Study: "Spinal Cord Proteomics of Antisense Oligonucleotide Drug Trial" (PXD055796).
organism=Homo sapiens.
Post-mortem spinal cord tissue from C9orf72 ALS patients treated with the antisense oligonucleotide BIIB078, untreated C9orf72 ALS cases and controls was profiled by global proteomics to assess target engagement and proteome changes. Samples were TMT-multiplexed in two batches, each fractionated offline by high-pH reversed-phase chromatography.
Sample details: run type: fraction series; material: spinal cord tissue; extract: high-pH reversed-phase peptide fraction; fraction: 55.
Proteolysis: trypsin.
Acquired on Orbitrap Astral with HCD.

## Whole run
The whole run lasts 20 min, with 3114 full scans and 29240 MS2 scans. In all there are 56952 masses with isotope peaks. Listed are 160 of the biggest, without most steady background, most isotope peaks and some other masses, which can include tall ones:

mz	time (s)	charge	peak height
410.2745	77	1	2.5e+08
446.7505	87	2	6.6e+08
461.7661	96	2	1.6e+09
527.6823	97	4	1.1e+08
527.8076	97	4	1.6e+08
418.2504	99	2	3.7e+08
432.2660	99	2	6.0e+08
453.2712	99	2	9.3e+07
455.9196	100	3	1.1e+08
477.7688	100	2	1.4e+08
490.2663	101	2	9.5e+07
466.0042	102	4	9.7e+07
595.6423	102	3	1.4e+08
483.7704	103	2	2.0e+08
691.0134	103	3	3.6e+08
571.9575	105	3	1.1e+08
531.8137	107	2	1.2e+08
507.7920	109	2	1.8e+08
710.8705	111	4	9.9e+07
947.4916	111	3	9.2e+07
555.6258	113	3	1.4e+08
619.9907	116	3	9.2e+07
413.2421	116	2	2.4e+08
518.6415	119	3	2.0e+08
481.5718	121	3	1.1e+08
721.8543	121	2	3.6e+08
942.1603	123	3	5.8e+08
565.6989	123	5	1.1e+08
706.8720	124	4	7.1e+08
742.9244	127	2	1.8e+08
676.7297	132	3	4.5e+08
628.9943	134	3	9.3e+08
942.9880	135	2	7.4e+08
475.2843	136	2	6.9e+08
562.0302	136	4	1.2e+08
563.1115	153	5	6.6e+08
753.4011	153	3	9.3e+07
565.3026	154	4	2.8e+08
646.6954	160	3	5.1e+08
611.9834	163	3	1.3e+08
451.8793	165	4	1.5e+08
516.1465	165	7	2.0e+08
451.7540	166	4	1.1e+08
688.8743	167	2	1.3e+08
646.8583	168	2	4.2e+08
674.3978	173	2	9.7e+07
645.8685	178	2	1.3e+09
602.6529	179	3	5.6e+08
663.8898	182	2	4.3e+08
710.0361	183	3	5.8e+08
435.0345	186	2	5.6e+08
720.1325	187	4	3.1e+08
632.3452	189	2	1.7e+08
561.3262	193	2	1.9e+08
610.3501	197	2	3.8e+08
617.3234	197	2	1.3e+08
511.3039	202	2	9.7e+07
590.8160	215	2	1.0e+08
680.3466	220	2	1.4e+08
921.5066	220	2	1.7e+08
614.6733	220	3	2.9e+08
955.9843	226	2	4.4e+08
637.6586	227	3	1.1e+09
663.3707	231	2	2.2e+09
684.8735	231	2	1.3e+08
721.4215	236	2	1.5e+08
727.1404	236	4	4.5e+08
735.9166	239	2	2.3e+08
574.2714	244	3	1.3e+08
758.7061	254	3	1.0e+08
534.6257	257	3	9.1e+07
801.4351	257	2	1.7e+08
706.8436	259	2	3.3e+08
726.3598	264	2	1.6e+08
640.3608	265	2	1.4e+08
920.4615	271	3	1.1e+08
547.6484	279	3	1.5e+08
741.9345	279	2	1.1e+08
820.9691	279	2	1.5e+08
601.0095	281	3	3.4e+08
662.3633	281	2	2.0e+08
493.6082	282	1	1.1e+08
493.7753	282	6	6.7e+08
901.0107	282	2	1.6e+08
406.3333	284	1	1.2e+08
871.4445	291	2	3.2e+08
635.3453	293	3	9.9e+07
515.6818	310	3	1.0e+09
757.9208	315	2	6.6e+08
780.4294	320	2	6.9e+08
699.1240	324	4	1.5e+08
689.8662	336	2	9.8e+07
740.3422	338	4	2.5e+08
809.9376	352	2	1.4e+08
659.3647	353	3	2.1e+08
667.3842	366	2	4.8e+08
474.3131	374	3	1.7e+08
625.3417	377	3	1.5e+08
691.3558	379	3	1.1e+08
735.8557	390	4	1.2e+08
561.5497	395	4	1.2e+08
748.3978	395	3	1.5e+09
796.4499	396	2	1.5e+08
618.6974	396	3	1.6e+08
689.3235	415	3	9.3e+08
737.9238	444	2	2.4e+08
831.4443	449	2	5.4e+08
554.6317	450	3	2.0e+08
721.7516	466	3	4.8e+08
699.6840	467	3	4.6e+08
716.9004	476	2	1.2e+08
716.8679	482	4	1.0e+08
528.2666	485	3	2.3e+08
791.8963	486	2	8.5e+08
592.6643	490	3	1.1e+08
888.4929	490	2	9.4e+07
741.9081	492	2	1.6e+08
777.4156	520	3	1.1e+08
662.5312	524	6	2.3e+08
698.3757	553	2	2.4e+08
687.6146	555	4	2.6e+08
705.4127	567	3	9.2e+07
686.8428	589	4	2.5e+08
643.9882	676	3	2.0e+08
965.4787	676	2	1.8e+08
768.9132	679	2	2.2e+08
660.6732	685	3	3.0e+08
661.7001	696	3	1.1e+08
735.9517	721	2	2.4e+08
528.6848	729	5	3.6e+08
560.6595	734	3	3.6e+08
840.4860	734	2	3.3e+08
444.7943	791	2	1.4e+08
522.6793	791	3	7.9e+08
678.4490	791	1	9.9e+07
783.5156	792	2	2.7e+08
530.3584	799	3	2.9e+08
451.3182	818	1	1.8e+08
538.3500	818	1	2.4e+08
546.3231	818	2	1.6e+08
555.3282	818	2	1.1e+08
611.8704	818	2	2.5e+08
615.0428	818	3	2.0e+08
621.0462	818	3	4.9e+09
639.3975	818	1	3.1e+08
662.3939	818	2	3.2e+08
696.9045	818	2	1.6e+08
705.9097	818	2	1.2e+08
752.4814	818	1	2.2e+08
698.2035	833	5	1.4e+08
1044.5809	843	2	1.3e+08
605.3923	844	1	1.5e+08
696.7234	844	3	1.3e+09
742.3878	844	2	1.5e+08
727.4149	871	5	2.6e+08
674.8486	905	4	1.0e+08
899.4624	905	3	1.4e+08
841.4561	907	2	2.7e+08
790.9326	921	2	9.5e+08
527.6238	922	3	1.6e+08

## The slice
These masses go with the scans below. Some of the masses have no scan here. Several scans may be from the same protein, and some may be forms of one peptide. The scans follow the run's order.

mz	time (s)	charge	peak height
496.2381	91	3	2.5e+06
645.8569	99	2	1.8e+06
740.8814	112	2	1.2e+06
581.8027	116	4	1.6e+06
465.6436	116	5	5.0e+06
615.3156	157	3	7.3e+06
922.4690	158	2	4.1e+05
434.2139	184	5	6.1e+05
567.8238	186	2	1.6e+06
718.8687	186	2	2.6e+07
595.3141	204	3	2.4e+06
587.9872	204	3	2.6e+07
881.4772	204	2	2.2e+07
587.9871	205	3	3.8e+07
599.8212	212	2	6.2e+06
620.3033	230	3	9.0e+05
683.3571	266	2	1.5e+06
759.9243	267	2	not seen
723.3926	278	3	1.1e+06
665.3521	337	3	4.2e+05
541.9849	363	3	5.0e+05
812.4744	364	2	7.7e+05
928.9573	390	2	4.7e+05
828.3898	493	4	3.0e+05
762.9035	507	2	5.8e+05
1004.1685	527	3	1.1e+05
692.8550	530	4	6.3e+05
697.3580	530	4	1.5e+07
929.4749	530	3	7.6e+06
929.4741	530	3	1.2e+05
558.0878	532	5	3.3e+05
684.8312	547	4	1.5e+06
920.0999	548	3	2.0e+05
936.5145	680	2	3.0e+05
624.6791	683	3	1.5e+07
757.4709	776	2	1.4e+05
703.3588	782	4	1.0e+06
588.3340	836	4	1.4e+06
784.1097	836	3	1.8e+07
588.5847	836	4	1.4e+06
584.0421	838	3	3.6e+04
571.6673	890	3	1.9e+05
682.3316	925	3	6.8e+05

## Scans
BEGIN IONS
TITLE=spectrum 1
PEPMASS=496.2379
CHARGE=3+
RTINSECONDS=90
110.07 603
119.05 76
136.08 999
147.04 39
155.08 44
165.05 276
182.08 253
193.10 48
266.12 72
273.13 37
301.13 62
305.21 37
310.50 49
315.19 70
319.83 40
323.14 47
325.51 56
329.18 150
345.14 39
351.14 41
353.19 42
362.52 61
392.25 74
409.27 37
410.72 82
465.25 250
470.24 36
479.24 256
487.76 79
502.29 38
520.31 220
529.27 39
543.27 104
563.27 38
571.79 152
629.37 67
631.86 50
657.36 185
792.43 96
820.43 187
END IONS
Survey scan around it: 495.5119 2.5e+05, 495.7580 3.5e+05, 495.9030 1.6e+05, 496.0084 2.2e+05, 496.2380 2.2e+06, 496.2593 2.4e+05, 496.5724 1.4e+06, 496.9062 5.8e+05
Marked peaks: 110.07 = imm H; 136.08 = imm Y; 182.08 = y1; 266.12 = internal-QH; 273.13 = internal-HY-CO; 301.13 = internal-HY; 305.21 = cleaved tag; 323.14 = internal-HQG; 329.18 = b3^2; 345.14 = y2; 392.25 = b1; 410.72 = b4^2; 470.24 = b5-H2O^2; 479.24 = b5^2; 502.29 = b2-H2O; 520.31 = b2; 543.27 = b6^2; 563.27 = b7-NH3^2; 571.79 = b7^2; 629.37 = a3; 657.36 = b3; 792.43 = a4; 820.43 = b4
Putative peptide: (tmtpro)-SQHYHQGYY (very high)
Protein: Heterogeneous nuclear ribonucleoprotein U (HNRNPU, Q00839)

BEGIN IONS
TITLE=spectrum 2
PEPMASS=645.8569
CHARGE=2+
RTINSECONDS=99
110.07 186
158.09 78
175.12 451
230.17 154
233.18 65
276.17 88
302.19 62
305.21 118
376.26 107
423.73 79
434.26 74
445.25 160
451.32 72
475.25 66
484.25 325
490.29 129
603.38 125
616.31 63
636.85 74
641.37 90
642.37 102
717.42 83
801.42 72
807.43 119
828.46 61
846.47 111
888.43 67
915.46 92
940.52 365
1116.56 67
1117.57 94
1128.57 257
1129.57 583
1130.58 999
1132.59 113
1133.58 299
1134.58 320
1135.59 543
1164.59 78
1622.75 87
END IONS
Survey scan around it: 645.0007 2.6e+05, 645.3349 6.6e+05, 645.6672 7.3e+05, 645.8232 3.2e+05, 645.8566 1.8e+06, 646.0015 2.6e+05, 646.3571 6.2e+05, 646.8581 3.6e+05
Marked peaks: 158.09 = y1-NH3; 175.12 = y1; 305.21 = cleaved tag; 445.25 = y4; 490.29 = b2; 603.38 = b3; 636.85 = precursor-H2O^2; 717.42 = b4; 801.42 = y7; 846.47 = b5; 915.46 = y8
Putative peptide: (tmtpro)-ANLNEQAAR (very high)
Protein: Alpha-internexin (INA, Q16352)

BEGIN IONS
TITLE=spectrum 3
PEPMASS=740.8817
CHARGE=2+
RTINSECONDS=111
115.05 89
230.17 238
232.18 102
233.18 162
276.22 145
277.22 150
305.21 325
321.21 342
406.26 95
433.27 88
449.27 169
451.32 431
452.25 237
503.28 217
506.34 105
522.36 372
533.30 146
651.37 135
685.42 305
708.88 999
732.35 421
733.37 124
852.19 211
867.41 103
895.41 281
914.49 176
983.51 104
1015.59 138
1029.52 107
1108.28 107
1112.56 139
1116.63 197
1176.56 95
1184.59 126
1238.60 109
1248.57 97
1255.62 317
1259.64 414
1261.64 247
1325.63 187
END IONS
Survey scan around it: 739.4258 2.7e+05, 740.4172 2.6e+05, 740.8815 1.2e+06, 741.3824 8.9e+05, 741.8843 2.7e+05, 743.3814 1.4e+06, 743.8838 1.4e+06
Marked peaks: 305.21 = cleaved tag; 451.32 = y1; 452.25 = b1; 503.28 = b2-CH4SO; 522.36 = y2; 685.42 = y3; 708.88 = precursor-CH4SO^2; 732.35 = b4-CH4SO; 895.41 = b5-CH4SO; 914.49 = y5; 1029.52 = y6
Putative peptide: (tmtpro)-M(ox)DNDYAK(tmtpro) (very high)
Protein: Gamma-soluble NSF attachment protein (NAPG, Q99747)

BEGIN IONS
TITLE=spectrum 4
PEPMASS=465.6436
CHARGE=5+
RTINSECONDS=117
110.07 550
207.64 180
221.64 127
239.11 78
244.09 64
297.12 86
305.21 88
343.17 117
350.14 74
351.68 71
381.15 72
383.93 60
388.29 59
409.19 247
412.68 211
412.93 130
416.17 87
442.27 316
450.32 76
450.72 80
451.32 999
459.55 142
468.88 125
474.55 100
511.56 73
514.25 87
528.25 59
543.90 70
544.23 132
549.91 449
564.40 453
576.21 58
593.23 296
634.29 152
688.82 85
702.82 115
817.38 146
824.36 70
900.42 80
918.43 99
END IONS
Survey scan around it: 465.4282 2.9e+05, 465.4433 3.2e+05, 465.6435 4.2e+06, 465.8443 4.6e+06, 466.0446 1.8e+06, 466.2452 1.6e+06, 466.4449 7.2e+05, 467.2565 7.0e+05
Marked peaks: 110.07 = imm H; 221.64 = b1^2; 239.11 = internal-TH; 244.09 = internal-QD; 305.21 = cleaved tag; 350.14 = internal-HPD; 351.68 = b3^2; 381.15 = internal-DHQ; 409.19 = b4^2; 442.27 = b1; 450.72 = b5-H2O^2; 451.32 = y1; 468.88 = b9^3; 511.56 = b10^3; 528.25 = b6^2; 549.91 = b11^3; 564.40 = y2; 593.23 = internal-PDHQD; 634.29 = b8^2; 702.82 = b9^2; 817.38 = b4; 824.36 = b11^2; 900.42 = b5-H2O; 918.43 = b5
Putative peptide: (tmtpro)-HMEDTHPDHQDILK(tmtpro) (very high)
Protein: Rho guanine nucleotide exchange factor 6 (ARHGEF6, Q15052)

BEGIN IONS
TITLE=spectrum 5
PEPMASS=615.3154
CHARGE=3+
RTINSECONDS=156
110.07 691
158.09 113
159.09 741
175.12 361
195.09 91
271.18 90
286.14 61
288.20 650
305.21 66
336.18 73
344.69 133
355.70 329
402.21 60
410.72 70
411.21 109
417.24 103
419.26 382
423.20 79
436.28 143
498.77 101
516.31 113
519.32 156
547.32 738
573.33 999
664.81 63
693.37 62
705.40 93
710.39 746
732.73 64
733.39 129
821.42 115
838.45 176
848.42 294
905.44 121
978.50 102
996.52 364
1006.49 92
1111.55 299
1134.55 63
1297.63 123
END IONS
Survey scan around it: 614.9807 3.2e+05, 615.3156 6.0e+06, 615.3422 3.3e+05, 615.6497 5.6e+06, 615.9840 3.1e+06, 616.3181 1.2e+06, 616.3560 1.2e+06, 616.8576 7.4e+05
Marked peaks: 110.07 = imm H; 158.09 = y1-NH3; 159.09 = imm W; 175.12 = y1; 195.09 = internal-HG; 271.18 = y2-NH3; 286.14 = internal-GVE; 288.20 = y2; 305.21 = cleaved tag; 355.70 = y6^2; 410.72 = y7-H2O^2; 411.21 = y7-NH3^2; 417.24 = y3; 419.26 = b1; 423.20 = internal-HGVE; 498.77 = y9^2; 516.31 = y4; 519.32 = a2; 547.32 = b2; 573.33 = y5; 664.81 = b9^2; 693.37 = y6-NH3; 705.40 = a3; 710.39 = y6; 733.39 = b3; 821.42 = y7-NH3; 838.45 = y7; 848.42 = b4; 905.44 = b5; 978.50 = y9-H2O; 996.52 = y9; 1006.49 = b6; 1111.55 = y10; 1134.55 = b7; 1297.63 = y11
Putative peptide: (tmtpro)-NQWDGTQHGVELR (very high)
Protein: Utrophin (UTRN, P46939)

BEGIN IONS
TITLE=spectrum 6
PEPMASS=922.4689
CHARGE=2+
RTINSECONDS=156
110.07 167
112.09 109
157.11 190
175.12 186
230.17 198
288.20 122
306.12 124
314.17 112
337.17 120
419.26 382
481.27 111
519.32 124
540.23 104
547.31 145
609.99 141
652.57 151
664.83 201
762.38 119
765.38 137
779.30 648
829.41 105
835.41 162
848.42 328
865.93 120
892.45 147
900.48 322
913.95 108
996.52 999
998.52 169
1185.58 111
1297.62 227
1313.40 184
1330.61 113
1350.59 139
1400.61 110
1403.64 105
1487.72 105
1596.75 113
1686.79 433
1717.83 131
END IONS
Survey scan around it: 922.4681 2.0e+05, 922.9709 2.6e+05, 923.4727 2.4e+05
Same neutral mass as scan 5, at another charge and at about the same time. Shared peaks include scan 5's b1, b2, b4, b9^2, y1, y2, y9 and y11.
Marked peaks: 110.07 = imm H; 112.09 = imm R-NH3; 157.11 = y1-H2O; 175.12 = y1; 288.20 = y2; 419.26 = b1; 519.32 = a2; 547.31 = b2; 664.83 = b9^2; 835.41 = b12^2; 848.42 = b4; 913.95 = precursor-NH3^2; 996.52 = y9; 1297.62 = y11
Putative peptide: (tmtpro)-NQWDGTQHGVELR (very high)
Protein: Utrophin (UTRN, P46939)

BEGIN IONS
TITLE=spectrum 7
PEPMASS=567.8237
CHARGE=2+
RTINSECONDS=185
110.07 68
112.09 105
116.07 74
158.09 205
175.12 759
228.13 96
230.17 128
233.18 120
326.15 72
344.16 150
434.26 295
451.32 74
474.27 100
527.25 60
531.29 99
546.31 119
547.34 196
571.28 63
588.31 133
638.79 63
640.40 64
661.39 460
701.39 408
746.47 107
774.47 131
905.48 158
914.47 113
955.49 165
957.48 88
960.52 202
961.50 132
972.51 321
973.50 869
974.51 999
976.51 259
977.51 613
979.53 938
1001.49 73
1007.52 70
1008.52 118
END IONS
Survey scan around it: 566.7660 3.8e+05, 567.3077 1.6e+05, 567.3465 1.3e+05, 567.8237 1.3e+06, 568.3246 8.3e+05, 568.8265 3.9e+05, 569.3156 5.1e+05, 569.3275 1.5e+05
Marked peaks: 112.09 = imm R-NH3; 158.09 = y1-NH3; 175.12 = y1; 228.13 = internal-LGG; 344.16 = y3-NH3; 434.26 = b1; 474.27 = y4; 531.29 = y5; 547.34 = b2; 571.28 = y6-NH3; 588.31 = y6; 661.39 = b4; 701.39 = y7; 746.47 = a5; 774.47 = b5; 960.52 = b7
Putative peptide: (tmtpro)-ELGGLGER (very high)
Protein: Sodium/potassium-transporting ATPase subunit alpha-2 (ATP1A2, P50993) (or a close relative)

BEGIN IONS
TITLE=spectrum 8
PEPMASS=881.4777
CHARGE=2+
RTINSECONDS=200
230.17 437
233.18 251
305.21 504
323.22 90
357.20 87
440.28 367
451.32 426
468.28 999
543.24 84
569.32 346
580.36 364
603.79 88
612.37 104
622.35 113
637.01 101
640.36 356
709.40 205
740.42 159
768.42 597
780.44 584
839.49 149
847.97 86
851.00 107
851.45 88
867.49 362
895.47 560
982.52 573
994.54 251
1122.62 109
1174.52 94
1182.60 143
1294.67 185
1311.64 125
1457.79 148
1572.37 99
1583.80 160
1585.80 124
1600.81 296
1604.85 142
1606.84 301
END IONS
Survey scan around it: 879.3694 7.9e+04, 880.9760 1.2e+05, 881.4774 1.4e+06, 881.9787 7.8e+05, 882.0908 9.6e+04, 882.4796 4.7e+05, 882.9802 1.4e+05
Marked peaks: 305.21 = cleaved tag; 440.28 = a1; 451.32 = y1; 468.28 = b1; 569.32 = b2; 580.36 = y2; 612.37 = a3; 622.35 = b3-H2O; 640.36 = b3; 709.40 = y3; 740.42 = a4; 768.42 = b4; 780.44 = y4; 839.49 = a5; 867.49 = b5; 895.47 = y5; 982.52 = b6; 994.54 = y6; 1122.62 = y7; 1182.60 = b8; 1294.67 = y9; 1311.64 = b9
Putative peptide: (tmtpro)-YTAQVDAEEK(tmtpro) (very high)
Protein: ATP synthase peripheral stalk subunit d, mitochondrial (ATP5PD, O75947)

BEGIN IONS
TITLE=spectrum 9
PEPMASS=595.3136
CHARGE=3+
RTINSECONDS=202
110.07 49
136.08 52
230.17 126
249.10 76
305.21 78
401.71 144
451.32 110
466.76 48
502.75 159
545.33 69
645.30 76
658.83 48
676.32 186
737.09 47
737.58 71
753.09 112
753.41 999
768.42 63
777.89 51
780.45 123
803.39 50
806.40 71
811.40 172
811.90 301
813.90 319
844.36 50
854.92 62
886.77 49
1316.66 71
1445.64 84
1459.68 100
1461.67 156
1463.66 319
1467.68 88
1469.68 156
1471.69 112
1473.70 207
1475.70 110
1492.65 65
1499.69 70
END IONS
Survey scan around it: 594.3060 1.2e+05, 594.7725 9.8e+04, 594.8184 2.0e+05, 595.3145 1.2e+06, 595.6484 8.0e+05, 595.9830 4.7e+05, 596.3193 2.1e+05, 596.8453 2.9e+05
Marked peaks: 136.08 = imm Y; 305.21 = cleaved tag; 451.32 = y1; 658.83 = y9^2; 768.42 = b4; 780.45 = y4; 1316.66 = y9
Putative peptide: (tmtpro)-YTAQVDAEEK(tmtpro), carrying a sodium ion in place of a proton (+21.982 Da) at an undetermined site (low)
Protein: ATP synthase peripheral stalk subunit d, mitochondrial (ATP5PD, O75947), if the peptide is right

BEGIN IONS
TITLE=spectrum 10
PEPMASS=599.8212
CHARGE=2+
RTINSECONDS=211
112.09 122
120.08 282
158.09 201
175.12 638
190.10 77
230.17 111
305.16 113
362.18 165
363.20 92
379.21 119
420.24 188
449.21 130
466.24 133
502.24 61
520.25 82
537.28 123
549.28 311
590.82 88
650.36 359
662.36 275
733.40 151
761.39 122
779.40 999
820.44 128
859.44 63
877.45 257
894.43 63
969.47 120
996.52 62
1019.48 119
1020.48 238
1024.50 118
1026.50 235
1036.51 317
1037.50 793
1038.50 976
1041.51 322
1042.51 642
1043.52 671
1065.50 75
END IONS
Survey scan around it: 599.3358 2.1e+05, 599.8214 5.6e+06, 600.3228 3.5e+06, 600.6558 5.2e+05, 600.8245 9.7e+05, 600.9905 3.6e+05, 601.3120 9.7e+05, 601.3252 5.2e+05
Marked peaks: 112.09 = imm R-NH3; 120.08 = imm F; 158.09 = y1-NH3; 175.12 = y1; 305.16 = y2-NH3; 362.18 = y3-NH3; 379.21 = y3; 420.24 = b1; 449.21 = y4-NH3; 466.24 = y4; 520.25 = y5-NH3; 537.28 = y5; 549.28 = b2; 590.82 = precursor-H2O^2; 650.36 = y6; 662.36 = b3; 733.40 = b4; 761.39 = y7-H2O; 779.40 = y7; 820.44 = b5; 859.44 = b6-H2O; 877.45 = b6
Putative peptide: (tmtpro)-DEIASGFR (very high)
Protein: Solute carrier family 2, facilitated glucose transporter member 1 (SLC2A1, P11166)

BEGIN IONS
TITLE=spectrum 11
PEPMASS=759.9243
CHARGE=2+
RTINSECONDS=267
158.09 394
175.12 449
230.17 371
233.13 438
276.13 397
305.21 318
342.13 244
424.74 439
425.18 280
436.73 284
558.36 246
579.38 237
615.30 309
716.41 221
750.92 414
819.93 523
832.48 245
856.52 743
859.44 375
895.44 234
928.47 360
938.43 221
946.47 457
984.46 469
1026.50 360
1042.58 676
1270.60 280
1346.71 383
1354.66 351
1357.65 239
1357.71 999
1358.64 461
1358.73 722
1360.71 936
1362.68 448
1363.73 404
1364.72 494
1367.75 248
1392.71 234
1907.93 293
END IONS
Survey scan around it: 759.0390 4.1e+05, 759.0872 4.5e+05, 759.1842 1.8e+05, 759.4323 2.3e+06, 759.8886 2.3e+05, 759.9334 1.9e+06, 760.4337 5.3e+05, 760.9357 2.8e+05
Marked peaks: 158.09 = y1-NH3; 175.12 = y1; 305.21 = cleaved tag; 750.92 = precursor-H2O^2; 856.52 = y8; 859.44 = b6; 928.47 = b7-H2O; 946.47 = b7; 1042.58 = y10
Putative peptide: (tmtpro)-GDGEPVSVVTVR (high)
Protein: FH1/FH2 domain-containing protein 1 (FHOD1, Q9Y613)

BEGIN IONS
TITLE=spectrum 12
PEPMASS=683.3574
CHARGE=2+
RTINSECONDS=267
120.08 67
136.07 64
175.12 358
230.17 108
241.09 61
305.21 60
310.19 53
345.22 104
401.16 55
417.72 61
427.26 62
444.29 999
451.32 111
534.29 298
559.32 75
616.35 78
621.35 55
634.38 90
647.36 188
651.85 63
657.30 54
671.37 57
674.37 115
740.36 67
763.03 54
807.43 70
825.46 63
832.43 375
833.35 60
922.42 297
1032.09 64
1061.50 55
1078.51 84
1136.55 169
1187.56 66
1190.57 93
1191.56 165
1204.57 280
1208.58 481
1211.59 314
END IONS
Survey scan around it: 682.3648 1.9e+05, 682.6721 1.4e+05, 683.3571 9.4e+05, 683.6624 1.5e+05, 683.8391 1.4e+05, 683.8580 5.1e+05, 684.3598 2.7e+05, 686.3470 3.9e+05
Marked peaks: 175.12 = y1; 305.21 = cleaved tag; 345.22 = y3; 427.26 = y4-NH3; 444.29 = y4; 534.29 = b3; 559.32 = y5; 647.36 = b4; 832.43 = y7; 922.42 = b6; 1078.51 = b8
Putative peptide: (tmtpro)-GGDLC(cam)DVGLR (very high)
Protein: Brevican core protein (BCAN, Q96GW7)

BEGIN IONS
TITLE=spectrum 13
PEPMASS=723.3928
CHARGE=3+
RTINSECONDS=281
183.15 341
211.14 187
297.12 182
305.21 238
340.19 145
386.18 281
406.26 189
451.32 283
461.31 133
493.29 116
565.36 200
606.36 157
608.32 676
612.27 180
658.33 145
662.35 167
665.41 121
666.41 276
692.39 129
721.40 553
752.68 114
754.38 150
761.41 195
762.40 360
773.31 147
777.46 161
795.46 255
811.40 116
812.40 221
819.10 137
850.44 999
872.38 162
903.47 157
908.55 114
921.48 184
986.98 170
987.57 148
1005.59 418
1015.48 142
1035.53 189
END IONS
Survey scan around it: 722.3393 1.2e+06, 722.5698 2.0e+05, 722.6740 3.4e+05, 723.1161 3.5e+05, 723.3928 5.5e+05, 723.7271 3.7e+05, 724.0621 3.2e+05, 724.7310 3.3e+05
Marked peaks: 183.15 = internal-PL-CO; 211.14 = internal-PL; 305.21 = cleaved tag; 340.19 = internal-PLE; 406.26 = b1; 451.32 = y1; 493.29 = b2; 565.36 = y2; 608.32 = b3; 666.41 = y3; 721.40 = b4; 795.46 = y4; 850.44 = b5; 903.47 = b6-H2O; 908.55 = y5; 921.48 = b6; 987.57 = y6-H2O; 1005.59 = y6; 1035.53 = b7
Putative peptide: (tmtpro)-TSDIEANQPLETNK(tmtpro) (very high)
Protein: UBAP1-MVB12-associated (UMA)-domain containing protein 1 (UMAD1, C9J7I0)

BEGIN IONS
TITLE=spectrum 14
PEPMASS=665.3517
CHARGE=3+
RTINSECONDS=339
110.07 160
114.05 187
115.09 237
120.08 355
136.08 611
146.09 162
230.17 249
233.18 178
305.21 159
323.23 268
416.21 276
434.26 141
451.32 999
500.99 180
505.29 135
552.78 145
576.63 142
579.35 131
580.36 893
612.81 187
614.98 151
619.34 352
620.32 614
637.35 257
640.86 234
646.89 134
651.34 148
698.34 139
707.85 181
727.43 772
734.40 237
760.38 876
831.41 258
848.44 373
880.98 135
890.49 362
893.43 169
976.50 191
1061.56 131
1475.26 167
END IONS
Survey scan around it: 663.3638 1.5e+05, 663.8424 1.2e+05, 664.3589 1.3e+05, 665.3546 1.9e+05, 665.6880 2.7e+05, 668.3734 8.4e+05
Marked peaks: 120.08 = imm F; 136.08 = imm Y; 305.21 = cleaved tag; 416.21 = b5-NH3^2; 434.26 = b1; 451.32 = y1; 505.29 = b2; 552.78 = b7^2; 580.36 = y2; 620.32 = b3; 707.85 = b9^2; 727.43 = y3; 760.38 = b4-NH3; 831.41 = b5-NH3; 848.44 = b5; 890.49 = y4; 976.50 = b6
Putative peptide: (tmtpro)-EADR(cit)AQQYFEK(tmtpro) (high)
Protein: Formin-binding protein 1 (FNBP1, Q96RU3)

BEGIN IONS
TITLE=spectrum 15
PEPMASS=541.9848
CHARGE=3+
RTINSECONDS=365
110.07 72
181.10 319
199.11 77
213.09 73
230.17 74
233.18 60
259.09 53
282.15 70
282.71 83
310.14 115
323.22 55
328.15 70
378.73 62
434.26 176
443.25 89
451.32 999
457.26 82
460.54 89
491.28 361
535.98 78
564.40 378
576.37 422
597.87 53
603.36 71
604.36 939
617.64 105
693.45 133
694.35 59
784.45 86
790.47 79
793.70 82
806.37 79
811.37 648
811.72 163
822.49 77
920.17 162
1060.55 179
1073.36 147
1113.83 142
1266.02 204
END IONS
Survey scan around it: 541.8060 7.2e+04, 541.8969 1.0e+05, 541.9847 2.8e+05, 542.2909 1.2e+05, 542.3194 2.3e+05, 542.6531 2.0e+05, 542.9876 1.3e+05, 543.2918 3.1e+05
Marked peaks: 181.10 = internal-PT-H2O; 199.11 = internal-PT; 259.09 = internal-EE; 282.71 = y2^2; 310.14 = internal-PTE-H2O; 328.15 = internal-PTE; 434.26 = b1; 451.32 = y1; 491.28 = b2; 535.98 = precursor-H2O^3; 564.40 = y2; 576.37 = a3; 604.36 = b3; 693.45 = y3; 784.45 = b5-H2O; 822.49 = y4; 1060.55 = b7
Putative peptide: (tmtpro)-EGLPTEEIK(tmtpro) (very high)
Protein: Utrophin (UTRN, P46939)

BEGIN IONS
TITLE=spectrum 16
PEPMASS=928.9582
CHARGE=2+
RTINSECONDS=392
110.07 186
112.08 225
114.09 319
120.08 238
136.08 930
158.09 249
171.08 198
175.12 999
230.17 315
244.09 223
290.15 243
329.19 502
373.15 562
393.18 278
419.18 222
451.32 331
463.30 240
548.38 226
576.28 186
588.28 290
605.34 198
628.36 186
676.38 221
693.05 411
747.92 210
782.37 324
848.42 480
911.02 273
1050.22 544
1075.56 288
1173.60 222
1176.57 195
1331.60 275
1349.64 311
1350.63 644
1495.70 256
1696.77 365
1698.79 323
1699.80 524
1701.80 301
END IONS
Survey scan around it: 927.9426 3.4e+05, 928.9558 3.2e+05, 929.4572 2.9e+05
Marked peaks: 136.08 = imm Y; 158.09 = y1-NH3; 175.12 = y1; 290.15 = y2; 419.18 = y3; 463.30 = a1; 605.34 = b2; 782.37 = y6; 848.42 = b4; 1075.56 = b6
Putative peptide: (tmtpro)-WNENVQYLSEDR (very high)
Protein: Origin recognition complex subunit 4 (ORC4, O43929)

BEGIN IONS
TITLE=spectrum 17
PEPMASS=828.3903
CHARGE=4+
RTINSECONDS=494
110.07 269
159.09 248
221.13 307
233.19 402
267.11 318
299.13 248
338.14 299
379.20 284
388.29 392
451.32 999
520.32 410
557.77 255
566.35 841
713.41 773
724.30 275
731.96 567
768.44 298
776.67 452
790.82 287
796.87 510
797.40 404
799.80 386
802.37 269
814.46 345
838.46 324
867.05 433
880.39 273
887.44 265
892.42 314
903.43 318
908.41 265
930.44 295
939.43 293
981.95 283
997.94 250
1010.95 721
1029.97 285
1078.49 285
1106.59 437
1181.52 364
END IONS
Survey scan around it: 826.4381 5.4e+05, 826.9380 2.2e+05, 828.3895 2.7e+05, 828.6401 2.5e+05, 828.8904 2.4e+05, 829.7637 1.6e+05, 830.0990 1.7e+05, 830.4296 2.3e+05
Marked peaks: 110.07 = imm H; 159.09 = imm W; 338.14 = internal-HEA; 451.32 = y1; 566.35 = y2; 713.41 = y3; 796.87 = b10^2; 814.46 = y4; 1010.95 = b14-H2O^2
Putative peptide: (tmtpro)-M(ox)WFDNQIHEADTTEDQSGATFDK(tmtpro) (low)
Protein: Sodium/potassium-transporting ATPase subunit alpha-2 (ATP1A2, P50993), if the peptide is right

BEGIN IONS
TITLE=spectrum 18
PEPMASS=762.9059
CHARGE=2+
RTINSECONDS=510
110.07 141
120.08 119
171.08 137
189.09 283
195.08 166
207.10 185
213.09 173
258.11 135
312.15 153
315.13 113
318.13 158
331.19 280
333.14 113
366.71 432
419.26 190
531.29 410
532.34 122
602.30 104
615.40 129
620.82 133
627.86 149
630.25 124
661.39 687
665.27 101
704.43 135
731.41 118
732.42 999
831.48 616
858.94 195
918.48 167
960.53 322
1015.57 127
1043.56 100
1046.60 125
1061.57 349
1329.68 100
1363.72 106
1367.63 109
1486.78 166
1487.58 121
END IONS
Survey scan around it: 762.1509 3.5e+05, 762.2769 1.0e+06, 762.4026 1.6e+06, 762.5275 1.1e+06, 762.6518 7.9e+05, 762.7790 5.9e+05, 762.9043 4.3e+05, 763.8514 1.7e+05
Marked peaks: 189.09 = y2-H2O; 207.10 = y2; 333.14 = y4-H2O; 419.26 = b1; 532.34 = b2; 661.39 = b3; 704.43 = a4; 732.42 = b4; 831.48 = b5; 960.53 = b6; 1043.56 = b7-H2O; 1061.57 = b7
Putative peptide: (tmtpro)-NLEAVETLGSTS (very high)
Protein: Sodium/potassium-transporting ATPase subunit alpha-2 (ATP1A2, P50993) (or a close relative)

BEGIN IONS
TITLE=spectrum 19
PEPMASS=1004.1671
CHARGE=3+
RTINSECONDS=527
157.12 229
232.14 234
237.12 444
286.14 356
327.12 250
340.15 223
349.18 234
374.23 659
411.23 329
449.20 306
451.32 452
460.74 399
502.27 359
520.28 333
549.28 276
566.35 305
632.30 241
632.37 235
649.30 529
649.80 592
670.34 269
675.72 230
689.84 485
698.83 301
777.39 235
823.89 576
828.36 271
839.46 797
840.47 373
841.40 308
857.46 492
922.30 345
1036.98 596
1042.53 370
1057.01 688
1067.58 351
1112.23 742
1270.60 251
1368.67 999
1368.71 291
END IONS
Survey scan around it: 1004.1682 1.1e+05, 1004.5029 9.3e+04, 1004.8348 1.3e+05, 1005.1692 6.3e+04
Marked peaks: 411.23 = y4-H2O^2; 451.32 = y1; 566.35 = y2; 649.30 = b8^2; 649.80 = b8^2+i; 689.84 = b9-H2O^2; 698.83 = b9^2; 839.46 = y4; 841.40 = b12^2; 857.46 = y12^2; 1036.98 = b15^2; 1067.58 = y6
Putative peptide: (tmtpro)-RNEDEEGYVPTSYVEVC(cam)LDK(tmtpro) (high)
Protein: Formin-binding protein 1 (FNBP1, Q96RU3)

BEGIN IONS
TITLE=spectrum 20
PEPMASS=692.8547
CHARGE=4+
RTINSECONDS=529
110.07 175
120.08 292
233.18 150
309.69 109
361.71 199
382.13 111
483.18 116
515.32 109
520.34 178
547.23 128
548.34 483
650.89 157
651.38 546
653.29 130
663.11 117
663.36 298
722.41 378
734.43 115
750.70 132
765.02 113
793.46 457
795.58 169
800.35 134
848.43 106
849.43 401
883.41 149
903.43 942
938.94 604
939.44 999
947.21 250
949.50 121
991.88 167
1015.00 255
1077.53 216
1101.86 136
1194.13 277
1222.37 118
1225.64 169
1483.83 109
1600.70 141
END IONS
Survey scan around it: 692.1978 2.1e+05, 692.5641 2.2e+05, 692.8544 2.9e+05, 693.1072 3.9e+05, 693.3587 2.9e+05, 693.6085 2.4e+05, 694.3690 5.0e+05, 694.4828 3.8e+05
Marked peaks: 110.07 = imm H; 120.08 = imm F; 361.71 = y4^2; 382.13 = internal-HED; 483.18 = internal-THED; 520.34 = y2; 651.38 = y3; 663.36 = b4; 722.41 = y4; 793.46 = y5; 849.43 = b6; 903.43 = b14^2; 938.94 = b15^2; 939.44 = b15^2+i; 1015.00 = b17-H2O^2; 1077.53 = b8
Putative peptide: (tmtpro)-ATGEADVEFVTHEDAVAAMS(-h2o)K(tmtpro) (low)
Protein: Heterogeneous nuclear ribonucleoprotein H3 (HNRNPH3, P31942), if the peptide is right

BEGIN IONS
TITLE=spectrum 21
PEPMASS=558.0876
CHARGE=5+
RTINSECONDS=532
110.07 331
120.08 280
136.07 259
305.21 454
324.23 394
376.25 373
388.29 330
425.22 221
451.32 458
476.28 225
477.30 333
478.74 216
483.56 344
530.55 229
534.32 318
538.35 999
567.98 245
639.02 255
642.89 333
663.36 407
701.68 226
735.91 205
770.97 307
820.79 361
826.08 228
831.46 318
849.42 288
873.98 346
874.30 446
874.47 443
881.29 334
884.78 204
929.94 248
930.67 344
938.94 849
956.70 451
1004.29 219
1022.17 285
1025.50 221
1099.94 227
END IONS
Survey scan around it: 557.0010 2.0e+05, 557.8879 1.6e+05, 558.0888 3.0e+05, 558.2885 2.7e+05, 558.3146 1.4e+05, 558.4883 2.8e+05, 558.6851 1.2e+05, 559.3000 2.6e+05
Marked peaks: 110.07 = imm H; 120.08 = imm F; 305.21 = cleaved tag; 376.25 = b1; 451.32 = y1; 477.30 = b2; 534.32 = b3; 538.35 = y2; 663.36 = b4; 849.42 = b6; 929.94 = b15-H2O^2; 938.94 = b15^2
Putative peptide: (tmtpro)-ATGEADVEFVTHEDAVAAMSK(tmtpro) (high)
Protein: Heterogeneous nuclear ribonucleoprotein H3 (HNRNPH3, P31942)

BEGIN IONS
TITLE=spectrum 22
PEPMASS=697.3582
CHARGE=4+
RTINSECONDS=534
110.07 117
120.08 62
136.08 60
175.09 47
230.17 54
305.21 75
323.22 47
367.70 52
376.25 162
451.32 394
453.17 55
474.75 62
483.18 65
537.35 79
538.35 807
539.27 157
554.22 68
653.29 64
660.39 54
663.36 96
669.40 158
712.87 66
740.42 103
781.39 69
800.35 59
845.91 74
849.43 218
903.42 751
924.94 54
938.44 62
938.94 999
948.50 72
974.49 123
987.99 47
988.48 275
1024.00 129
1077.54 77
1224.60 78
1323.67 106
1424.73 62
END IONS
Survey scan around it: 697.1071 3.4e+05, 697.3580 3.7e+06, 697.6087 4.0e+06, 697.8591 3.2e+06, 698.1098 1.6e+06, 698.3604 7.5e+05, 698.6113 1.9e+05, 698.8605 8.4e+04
The same neutral mass as scan 21, at another charge and at about the same time. Shared peaks include that scan's b1, b4, b6, b15^2, y1 and y2.
Marked peaks: 110.07 = imm H; 120.08 = imm F; 305.21 = cleaved tag; 376.25 = b1; 451.32 = y1; 453.17 = internal-HEDA; 483.18 = internal-THED; 538.35 = y2; 663.36 = b4; 669.40 = y3; 740.42 = y4; 781.39 = b12^2; 845.91 = b13^2; 849.43 = b6; 903.42 = b14^2; 938.94 = b15^2; 948.50 = b7; 988.48 = b16^2; 1024.00 = b17^2; 1077.54 = b8; 1224.60 = b9; 1323.67 = b10; 1424.73 = b11
Putative peptide: (tmtpro)-ATGEADVEFVTHEDAVAAMSK(tmtpro) (very high)
Protein: Heterogeneous nuclear ribonucleoprotein H3 (HNRNPH3, P31942)

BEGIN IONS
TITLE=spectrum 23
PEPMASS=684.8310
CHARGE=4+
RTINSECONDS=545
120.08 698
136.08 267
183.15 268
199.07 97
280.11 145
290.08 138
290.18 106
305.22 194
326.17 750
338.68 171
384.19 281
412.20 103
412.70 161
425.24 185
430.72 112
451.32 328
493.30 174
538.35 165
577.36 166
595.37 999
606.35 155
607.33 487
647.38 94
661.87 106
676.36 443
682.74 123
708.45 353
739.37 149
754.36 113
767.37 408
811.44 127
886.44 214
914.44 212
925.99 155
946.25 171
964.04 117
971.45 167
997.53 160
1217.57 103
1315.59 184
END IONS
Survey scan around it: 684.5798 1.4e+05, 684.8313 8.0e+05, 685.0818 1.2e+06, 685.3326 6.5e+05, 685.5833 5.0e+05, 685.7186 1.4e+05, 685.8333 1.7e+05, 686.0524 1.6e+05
Marked peaks: 120.08 = imm F; 290.08 = internal-C(cam)E; 305.22 = cleaved tag; 326.17 = internal-DPI; 425.24 = internal-PIDV; 451.32 = y1; 493.30 = b2; 538.35 = y2; 577.36 = y3-H2O; 595.37 = y3; 607.33 = b3; 708.45 = y4; 739.37 = a4; 767.37 = b4; 886.44 = a5; 914.44 = b5; 971.45 = b6; 997.53 = y6
Putative peptide: (tmtpro)-STNC(cam)FGDNDPIDVC(cam)EIGSK(tmtpro) (very high)
Protein: Inorganic pyrophosphatase 2, mitochondrial (PPA2, Q9H2U2)

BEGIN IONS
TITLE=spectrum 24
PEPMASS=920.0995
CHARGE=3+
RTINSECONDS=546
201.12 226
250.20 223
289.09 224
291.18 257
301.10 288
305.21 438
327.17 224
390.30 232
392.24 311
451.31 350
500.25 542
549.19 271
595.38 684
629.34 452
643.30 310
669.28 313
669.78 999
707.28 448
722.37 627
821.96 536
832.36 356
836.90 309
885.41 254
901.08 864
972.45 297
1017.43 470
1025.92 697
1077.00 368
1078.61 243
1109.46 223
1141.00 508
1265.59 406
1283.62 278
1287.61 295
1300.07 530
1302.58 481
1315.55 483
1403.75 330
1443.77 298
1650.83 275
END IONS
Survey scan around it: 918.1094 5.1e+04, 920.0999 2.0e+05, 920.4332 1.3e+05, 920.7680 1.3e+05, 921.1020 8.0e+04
Marked peaks: 305.21 = cleaved tag; 392.24 = b1; 451.31 = y1; 595.38 = y3; 722.37 = y10^2; 836.90 = y12^2; 885.41 = y13-H2O^2; 1315.55 = b9
Putative peptide: (tmtpro)-STNC(cam)FGDNDPIDVC(cam)EIGSK(tmtpro) + a sodium ion in place of a proton (+21.982 Da) (site open) (low)
Protein: Inorganic pyrophosphatase 2, mitochondrial (PPA2, Q9H2U2), if the peptide is right

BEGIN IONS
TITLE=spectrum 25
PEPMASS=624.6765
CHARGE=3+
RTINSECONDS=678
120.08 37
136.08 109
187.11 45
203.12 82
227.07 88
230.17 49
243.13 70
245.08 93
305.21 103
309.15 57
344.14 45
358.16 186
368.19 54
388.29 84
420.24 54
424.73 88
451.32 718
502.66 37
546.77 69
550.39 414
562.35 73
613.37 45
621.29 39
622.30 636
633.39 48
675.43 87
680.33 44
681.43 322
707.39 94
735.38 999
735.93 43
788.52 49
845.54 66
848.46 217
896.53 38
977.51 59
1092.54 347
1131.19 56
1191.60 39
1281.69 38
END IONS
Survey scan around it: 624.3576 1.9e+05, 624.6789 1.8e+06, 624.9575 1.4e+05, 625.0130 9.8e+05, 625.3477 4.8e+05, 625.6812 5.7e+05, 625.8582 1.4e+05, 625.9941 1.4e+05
Marked peaks: 227.07 = internal-ED-H2O; 243.13 = internal-IE; 245.08 = internal-ED; 305.21 = cleaved tag; 344.14 = internal-EDV; 358.16 = internal-IED; 420.24 = b1; 451.32 = y1; 550.39 = y2; 622.30 = b3; 681.43 = y3; 707.39 = a4; 735.38 = b4; 848.46 = b5; 977.51 = b6; 1092.54 = b7; 1191.60 = b8
Putative peptide: (tmtpro)-DSDIIEDVMVK(tmtpro) (very high)
Protein: Endonuclease domain-containing 1 protein (ENDOD1, O94919)

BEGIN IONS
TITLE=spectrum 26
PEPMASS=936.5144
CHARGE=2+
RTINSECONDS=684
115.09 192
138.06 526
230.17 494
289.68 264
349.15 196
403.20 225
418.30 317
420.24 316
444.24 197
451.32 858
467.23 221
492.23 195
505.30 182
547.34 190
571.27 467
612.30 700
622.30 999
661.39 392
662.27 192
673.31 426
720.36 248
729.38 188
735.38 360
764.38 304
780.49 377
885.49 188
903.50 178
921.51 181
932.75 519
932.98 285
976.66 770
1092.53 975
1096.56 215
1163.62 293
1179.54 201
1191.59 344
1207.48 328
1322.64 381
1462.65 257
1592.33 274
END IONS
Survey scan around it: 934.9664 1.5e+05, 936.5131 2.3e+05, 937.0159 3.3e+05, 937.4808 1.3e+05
Same neutral mass as scan 25, in a different charge state and at about the same time. Recurring here: scan 25's b1, b3, b4, b7, b8 and y1.
Marked peaks: 420.24 = b1; 451.32 = y1; 622.30 = b3; 735.38 = b4; 780.49 = y4; 1092.53 = b7; 1191.59 = b8; 1322.64 = b9
Putative peptide: (tmtpro)-DSDIIEDVMVK(tmtpro) (very high)
Protein: Endonuclease domain-containing 1 protein (ENDOD1, O94919)

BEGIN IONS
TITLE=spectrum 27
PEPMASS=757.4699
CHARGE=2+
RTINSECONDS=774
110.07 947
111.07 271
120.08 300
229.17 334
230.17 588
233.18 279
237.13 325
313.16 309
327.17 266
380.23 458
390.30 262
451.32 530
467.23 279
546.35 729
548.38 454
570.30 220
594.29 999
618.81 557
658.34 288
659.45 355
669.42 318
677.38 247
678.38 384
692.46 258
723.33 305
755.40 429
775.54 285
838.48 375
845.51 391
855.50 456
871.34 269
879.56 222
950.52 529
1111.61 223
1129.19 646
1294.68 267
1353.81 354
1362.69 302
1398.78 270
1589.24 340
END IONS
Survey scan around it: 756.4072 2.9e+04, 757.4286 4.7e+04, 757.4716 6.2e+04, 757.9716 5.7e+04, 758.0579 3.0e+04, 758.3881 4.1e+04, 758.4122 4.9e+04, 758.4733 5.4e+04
Marked peaks: 120.08 = imm F; 390.30 = a1; 451.32 = y1; 546.35 = b2; 659.45 = b3; 669.42 = y3; 838.48 = y4-NH3; 845.51 = b4; 855.50 = y4
Putative peptide: (tmtpro)-LQLWAFK(tmtpro) (high)
Protein: FH1/FH2 domain-containing protein 1 (FHOD1, Q9Y613)

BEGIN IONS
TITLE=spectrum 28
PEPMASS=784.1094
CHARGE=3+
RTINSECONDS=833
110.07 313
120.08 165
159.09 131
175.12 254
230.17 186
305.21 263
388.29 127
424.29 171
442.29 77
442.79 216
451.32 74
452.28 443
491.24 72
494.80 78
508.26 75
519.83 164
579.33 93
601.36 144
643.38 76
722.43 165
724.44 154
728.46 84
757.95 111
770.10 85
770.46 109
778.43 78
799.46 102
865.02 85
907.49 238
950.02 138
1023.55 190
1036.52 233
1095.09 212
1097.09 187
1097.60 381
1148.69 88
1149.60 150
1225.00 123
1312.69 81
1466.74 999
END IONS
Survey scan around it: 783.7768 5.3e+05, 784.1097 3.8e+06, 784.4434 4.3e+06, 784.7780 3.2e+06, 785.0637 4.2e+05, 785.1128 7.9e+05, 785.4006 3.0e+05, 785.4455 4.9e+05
Marked peaks: 120.08 = imm F; 159.09 = imm W; 175.12 = y1; 305.21 = cleaved tag; 424.29 = a1; 442.79 = b2^2; 452.28 = b1; 491.24 = y3-NH3; 508.26 = y3; 519.83 = b4^2; 601.36 = b5^2; 722.43 = b7^2; 757.95 = b8^2; 778.43 = precursor-NH3^3; 799.46 = b9-H2O^2; 865.02 = b10^2; 907.49 = y7; 950.02 = y13^2; 1036.52 = y8; 1149.60 = y9; 1466.74 = y12
Putative peptide: (tmtpro)-FK(tmtpro)PGYLEATLNWFR (very high)
Protein: Inorganic pyrophosphatase 2, mitochondrial (PPA2, Q9H2U2)

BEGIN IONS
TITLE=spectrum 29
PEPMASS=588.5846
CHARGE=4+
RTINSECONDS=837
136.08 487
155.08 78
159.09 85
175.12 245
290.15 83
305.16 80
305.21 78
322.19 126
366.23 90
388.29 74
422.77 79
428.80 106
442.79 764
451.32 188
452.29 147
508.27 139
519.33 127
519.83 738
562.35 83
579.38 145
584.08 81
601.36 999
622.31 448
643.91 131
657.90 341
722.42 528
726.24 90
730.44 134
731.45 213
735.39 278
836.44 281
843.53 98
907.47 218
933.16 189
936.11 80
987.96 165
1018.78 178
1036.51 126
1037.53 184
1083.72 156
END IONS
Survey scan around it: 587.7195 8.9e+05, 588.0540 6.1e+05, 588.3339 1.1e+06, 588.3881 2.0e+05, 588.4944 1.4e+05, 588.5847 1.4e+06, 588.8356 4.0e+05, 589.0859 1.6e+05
Marked peaks: 136.08 = imm Y; 155.08 = internal-PG; 159.09 = imm W; 175.12 = y1; 305.16 = y2-NH3; 305.21 = cleaved tag; 322.19 = y2; 442.79 = b2^2; 508.27 = y3; 519.83 = b4^2; 584.08 = precursor-NH3^4; 601.36 = b5^2; 622.31 = y4; 657.90 = b6^2; 722.42 = b7^2; 735.39 = y5; 836.44 = y6; 907.47 = y7; 1036.51 = y8
Putative peptide: (tmtpro)-FK(tmtpro)PGYLEATLNWFR isolated at M+1 (very high)
Protein: Inorganic pyrophosphatase 2, mitochondrial (PPA2, Q9H2U2)

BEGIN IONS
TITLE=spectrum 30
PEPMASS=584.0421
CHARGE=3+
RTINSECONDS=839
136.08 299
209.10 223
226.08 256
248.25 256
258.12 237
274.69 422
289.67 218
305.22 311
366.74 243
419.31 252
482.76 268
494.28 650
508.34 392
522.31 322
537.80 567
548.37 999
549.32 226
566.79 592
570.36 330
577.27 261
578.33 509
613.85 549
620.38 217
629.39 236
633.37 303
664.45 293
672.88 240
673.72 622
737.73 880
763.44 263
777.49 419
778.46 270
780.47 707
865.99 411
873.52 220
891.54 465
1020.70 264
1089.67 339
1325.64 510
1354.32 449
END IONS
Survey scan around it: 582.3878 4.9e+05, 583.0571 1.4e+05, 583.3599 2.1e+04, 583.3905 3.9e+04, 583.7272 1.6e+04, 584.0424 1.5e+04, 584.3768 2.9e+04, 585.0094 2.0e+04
Marked peaks: 274.69 = y2^2; 548.37 = y2; 578.33 = b2; 778.46 = b4; 873.52 = b5-H2O; 891.54 = b5; 1089.67 = b7
Putative peptide: (tmtpro)-LC(cam)ISIVVLPK(tmtpro) (moderate)
Protein: HEAT repeat-containing protein 6 (HEATR6, Q6AI08), if the peptide is right

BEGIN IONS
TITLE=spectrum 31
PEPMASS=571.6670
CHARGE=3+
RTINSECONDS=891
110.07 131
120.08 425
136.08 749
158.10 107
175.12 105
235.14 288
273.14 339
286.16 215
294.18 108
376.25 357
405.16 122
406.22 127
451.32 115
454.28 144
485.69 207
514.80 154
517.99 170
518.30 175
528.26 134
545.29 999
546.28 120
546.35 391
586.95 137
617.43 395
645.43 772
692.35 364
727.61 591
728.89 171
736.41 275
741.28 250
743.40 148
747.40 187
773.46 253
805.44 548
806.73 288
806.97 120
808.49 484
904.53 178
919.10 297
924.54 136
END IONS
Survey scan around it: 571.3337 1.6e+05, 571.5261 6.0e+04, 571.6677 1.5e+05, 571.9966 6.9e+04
Marked peaks: 120.08 = imm F; 136.08 = imm Y; 175.12 = y1; 273.14 = y4^2; 376.25 = b1; 405.16 = internal-FPC(cam); 528.26 = y4-NH3; 545.29 = y4; 546.35 = b3; 617.43 = a4; 645.43 = b4; 692.35 = y5; 805.44 = y6; 808.49 = b5
Putative peptide: (tmtpro)-ALGVYVLFPC(cam)LR isolated at M+1 (very high)
Protein: HEAT repeat-containing protein 6 (HEATR6, Q6AI08)

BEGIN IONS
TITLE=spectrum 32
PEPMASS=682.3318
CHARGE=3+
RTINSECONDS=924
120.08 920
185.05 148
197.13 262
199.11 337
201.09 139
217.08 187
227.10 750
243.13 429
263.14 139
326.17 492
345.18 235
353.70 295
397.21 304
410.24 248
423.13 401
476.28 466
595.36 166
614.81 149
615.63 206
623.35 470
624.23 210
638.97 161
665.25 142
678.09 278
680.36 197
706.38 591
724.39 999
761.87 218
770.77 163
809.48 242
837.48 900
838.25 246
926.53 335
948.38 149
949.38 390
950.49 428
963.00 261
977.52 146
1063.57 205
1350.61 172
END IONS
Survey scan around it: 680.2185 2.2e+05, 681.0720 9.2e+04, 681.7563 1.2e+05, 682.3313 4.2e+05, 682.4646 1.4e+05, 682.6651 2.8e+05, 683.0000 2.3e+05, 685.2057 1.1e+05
Marked peaks: 120.08 = imm F; 199.11 = internal-PE-CO; 201.09 = internal-AE; 227.10 = internal-PE; 243.13 = y2-H2O; 326.17 = internal-PEV; 397.21 = internal-PEVA; 423.13 = internal-C(cam)FD; 476.28 = b2; 595.36 = a3; 623.35 = b3; 665.25 = y5-H2O; 706.38 = b4-H2O; 724.39 = b4; 809.48 = a5; 837.48 = b5; 1063.57 = b7
Putative peptide: (tmtpro)-GNFTLPEVAEC(cam)FDEI (high)
Protein: Heterogeneous nuclear ribonucleoprotein U (HNRNPU, Q00839)

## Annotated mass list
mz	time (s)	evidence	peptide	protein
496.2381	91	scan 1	(tmtpro)-SQHYHQGYY	HNRNPU
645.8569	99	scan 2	(tmtpro)-ANLNEQAAR	INA
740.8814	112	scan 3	(tmtpro)-M(ox)DNDYAK(tmtpro)	NAPG
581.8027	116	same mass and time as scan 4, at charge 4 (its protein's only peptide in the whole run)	(tmtpro)-HMEDTHPDHQDILK(tmtpro)	ARHGEF6 (rests on one peptide)
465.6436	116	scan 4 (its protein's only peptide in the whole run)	(tmtpro)-HMEDTHPDHQDILK(tmtpro)	ARHGEF6 (rests on one peptide)
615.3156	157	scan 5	(tmtpro)-NQWDGTQHGVELR	UTRN
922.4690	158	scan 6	(tmtpro)-NQWDGTQHGVELR	UTRN
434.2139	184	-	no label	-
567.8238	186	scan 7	(tmtpro)-ELGGLGER	ATP1A2 (or a close relative)
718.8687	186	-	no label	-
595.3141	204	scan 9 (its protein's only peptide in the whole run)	(tmtpro)-YTAQVDAEEK(tmtpro), carrying a sodium ion in place of a proton (+21.982 Da) at an undetermined site (only a guess)	ATP5PD, if the peptide is right (rests on one peptide)
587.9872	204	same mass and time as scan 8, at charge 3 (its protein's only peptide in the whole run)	(tmtpro)-YTAQVDAEEK(tmtpro)	ATP5PD (rests on one peptide)
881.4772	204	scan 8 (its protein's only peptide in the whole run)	(tmtpro)-YTAQVDAEEK(tmtpro)	ATP5PD (rests on one peptide)
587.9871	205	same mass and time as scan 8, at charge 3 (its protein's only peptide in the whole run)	(tmtpro)-YTAQVDAEEK(tmtpro)	ATP5PD (rests on one peptide)
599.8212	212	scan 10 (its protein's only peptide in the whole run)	(tmtpro)-DEIASGFR	SLC2A1 (rests on one peptide)
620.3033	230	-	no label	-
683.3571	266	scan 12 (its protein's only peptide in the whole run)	(tmtpro)-GGDLC(cam)DVGLR	BCAN (rests on one peptide)
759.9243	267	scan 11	(tmtpro)-GDGEPVSVVTVR	FHOD1
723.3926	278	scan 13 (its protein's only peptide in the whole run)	(tmtpro)-TSDIEANQPLETNK(tmtpro)	UMAD1 (rests on one peptide)
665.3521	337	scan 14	(tmtpro)-EADR(cit)AQQYFEK(tmtpro)	FNBP1
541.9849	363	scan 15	(tmtpro)-EGLPTEEIK(tmtpro)	UTRN
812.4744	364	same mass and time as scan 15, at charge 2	(tmtpro)-EGLPTEEIK(tmtpro)	UTRN
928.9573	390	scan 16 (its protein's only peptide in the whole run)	(tmtpro)-WNENVQYLSEDR	ORC4 (rests on one peptide)
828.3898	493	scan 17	(tmtpro)-M(ox)WFDNQIHEADTTEDQSGATFDK(tmtpro) (uncertain)	ATP1A2, if the peptide is right
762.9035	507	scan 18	(tmtpro)-NLEAVETLGSTS	ATP1A2 (or a close relative)
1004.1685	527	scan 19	(tmtpro)-RNEDEEGYVPTSYVEVC(cam)LDK(tmtpro)	FNBP1
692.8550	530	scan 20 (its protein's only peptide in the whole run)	(tmtpro)-ATGEADVEFVTHEDAVAAMS(-h2o)K(tmtpro) (only a guess)	HNRNPH3, if the peptide is right (rests on one peptide)
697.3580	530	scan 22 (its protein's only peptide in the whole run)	(tmtpro)-ATGEADVEFVTHEDAVAAMSK(tmtpro)	HNRNPH3 (rests on one peptide)
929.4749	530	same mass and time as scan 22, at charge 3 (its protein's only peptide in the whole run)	(tmtpro)-ATGEADVEFVTHEDAVAAMSK(tmtpro)	HNRNPH3 (rests on one peptide)
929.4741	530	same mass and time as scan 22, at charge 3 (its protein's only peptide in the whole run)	(tmtpro)-ATGEADVEFVTHEDAVAAMSK(tmtpro)	HNRNPH3 (rests on one peptide)
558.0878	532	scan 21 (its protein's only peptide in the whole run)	(tmtpro)-ATGEADVEFVTHEDAVAAMSK(tmtpro)	HNRNPH3 (rests on one peptide)
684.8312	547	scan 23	(tmtpro)-STNC(cam)FGDNDPIDVC(cam)EIGSK(tmtpro)	PPA2
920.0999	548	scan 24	(tmtpro)-STNC(cam)FGDNDPIDVC(cam)EIGSK(tmtpro) plus a sodium ion in place of a proton (+21.982 Da), site not determined (only a guess)	PPA2, if the peptide is right
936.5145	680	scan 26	(tmtpro)-DSDIIEDVMVK(tmtpro)	ENDOD1
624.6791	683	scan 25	(tmtpro)-DSDIIEDVMVK(tmtpro)	ENDOD1
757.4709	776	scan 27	(tmtpro)-LQLWAFK(tmtpro)	FHOD1
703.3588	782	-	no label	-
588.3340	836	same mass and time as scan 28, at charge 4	(tmtpro)-FK(tmtpro)PGYLEATLNWFR	PPA2
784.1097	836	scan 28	(tmtpro)-FK(tmtpro)PGYLEATLNWFR	PPA2
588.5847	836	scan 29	(tmtpro)-FK(tmtpro)PGYLEATLNWFR isolated at M+1	PPA2
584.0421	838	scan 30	(tmtpro)-LC(cam)ISIVVLPK(tmtpro) (uncertain)	HEATR6, if the peptide is right
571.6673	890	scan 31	(tmtpro)-ALGVYVLFPC(cam)LR isolated at M+1	HEATR6
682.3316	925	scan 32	(tmtpro)-GNFTLPEVAEC(cam)FDEI	HNRNPU

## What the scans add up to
- Scans 1 and 32: 2 peptides of Heterogeneous nuclear ribonucleoprotein U (HNRNPU, Q00839). These scans cover residues 638-652 and 817-825 of its 825 residues.
- Scans 5, 6 and 15: 2 peptides of Utrophin (UTRN, P46939). These scans cover residues 762-770 and 2315-2327 of its 3433 residues.
- Scans 7 and 18: 2 peptides of Sodium/potassium-transporting ATPase subunit alpha-2 (ATP1A2, P50993). These scans cover residues 358-369 and 541-548 of its 1020 residues. Each could also come from a close relative. Scan 17 may belong here too.
- Scans 11 and 27: 2 peptides of FH1/FH2 domain-containing protein 1 (FHOD1, Q9Y613). These scans cover residues 8-19 and 781-787 of its 1164 residues.
- Scans 14 and 19: 2 peptides of Formin-binding protein 1 (FNBP1, Q96RU3). These scans cover residues 147-157 and 593-612 of its 617 residues.
- Scans 23, 28 and 29: 2 peptides of Inorganic pyrophosphatase 2, mitochondrial (PPA2, Q9H2U2). These scans cover residues 158-176 and 226-239 of its 334 residues. Scan 24 may belong here too.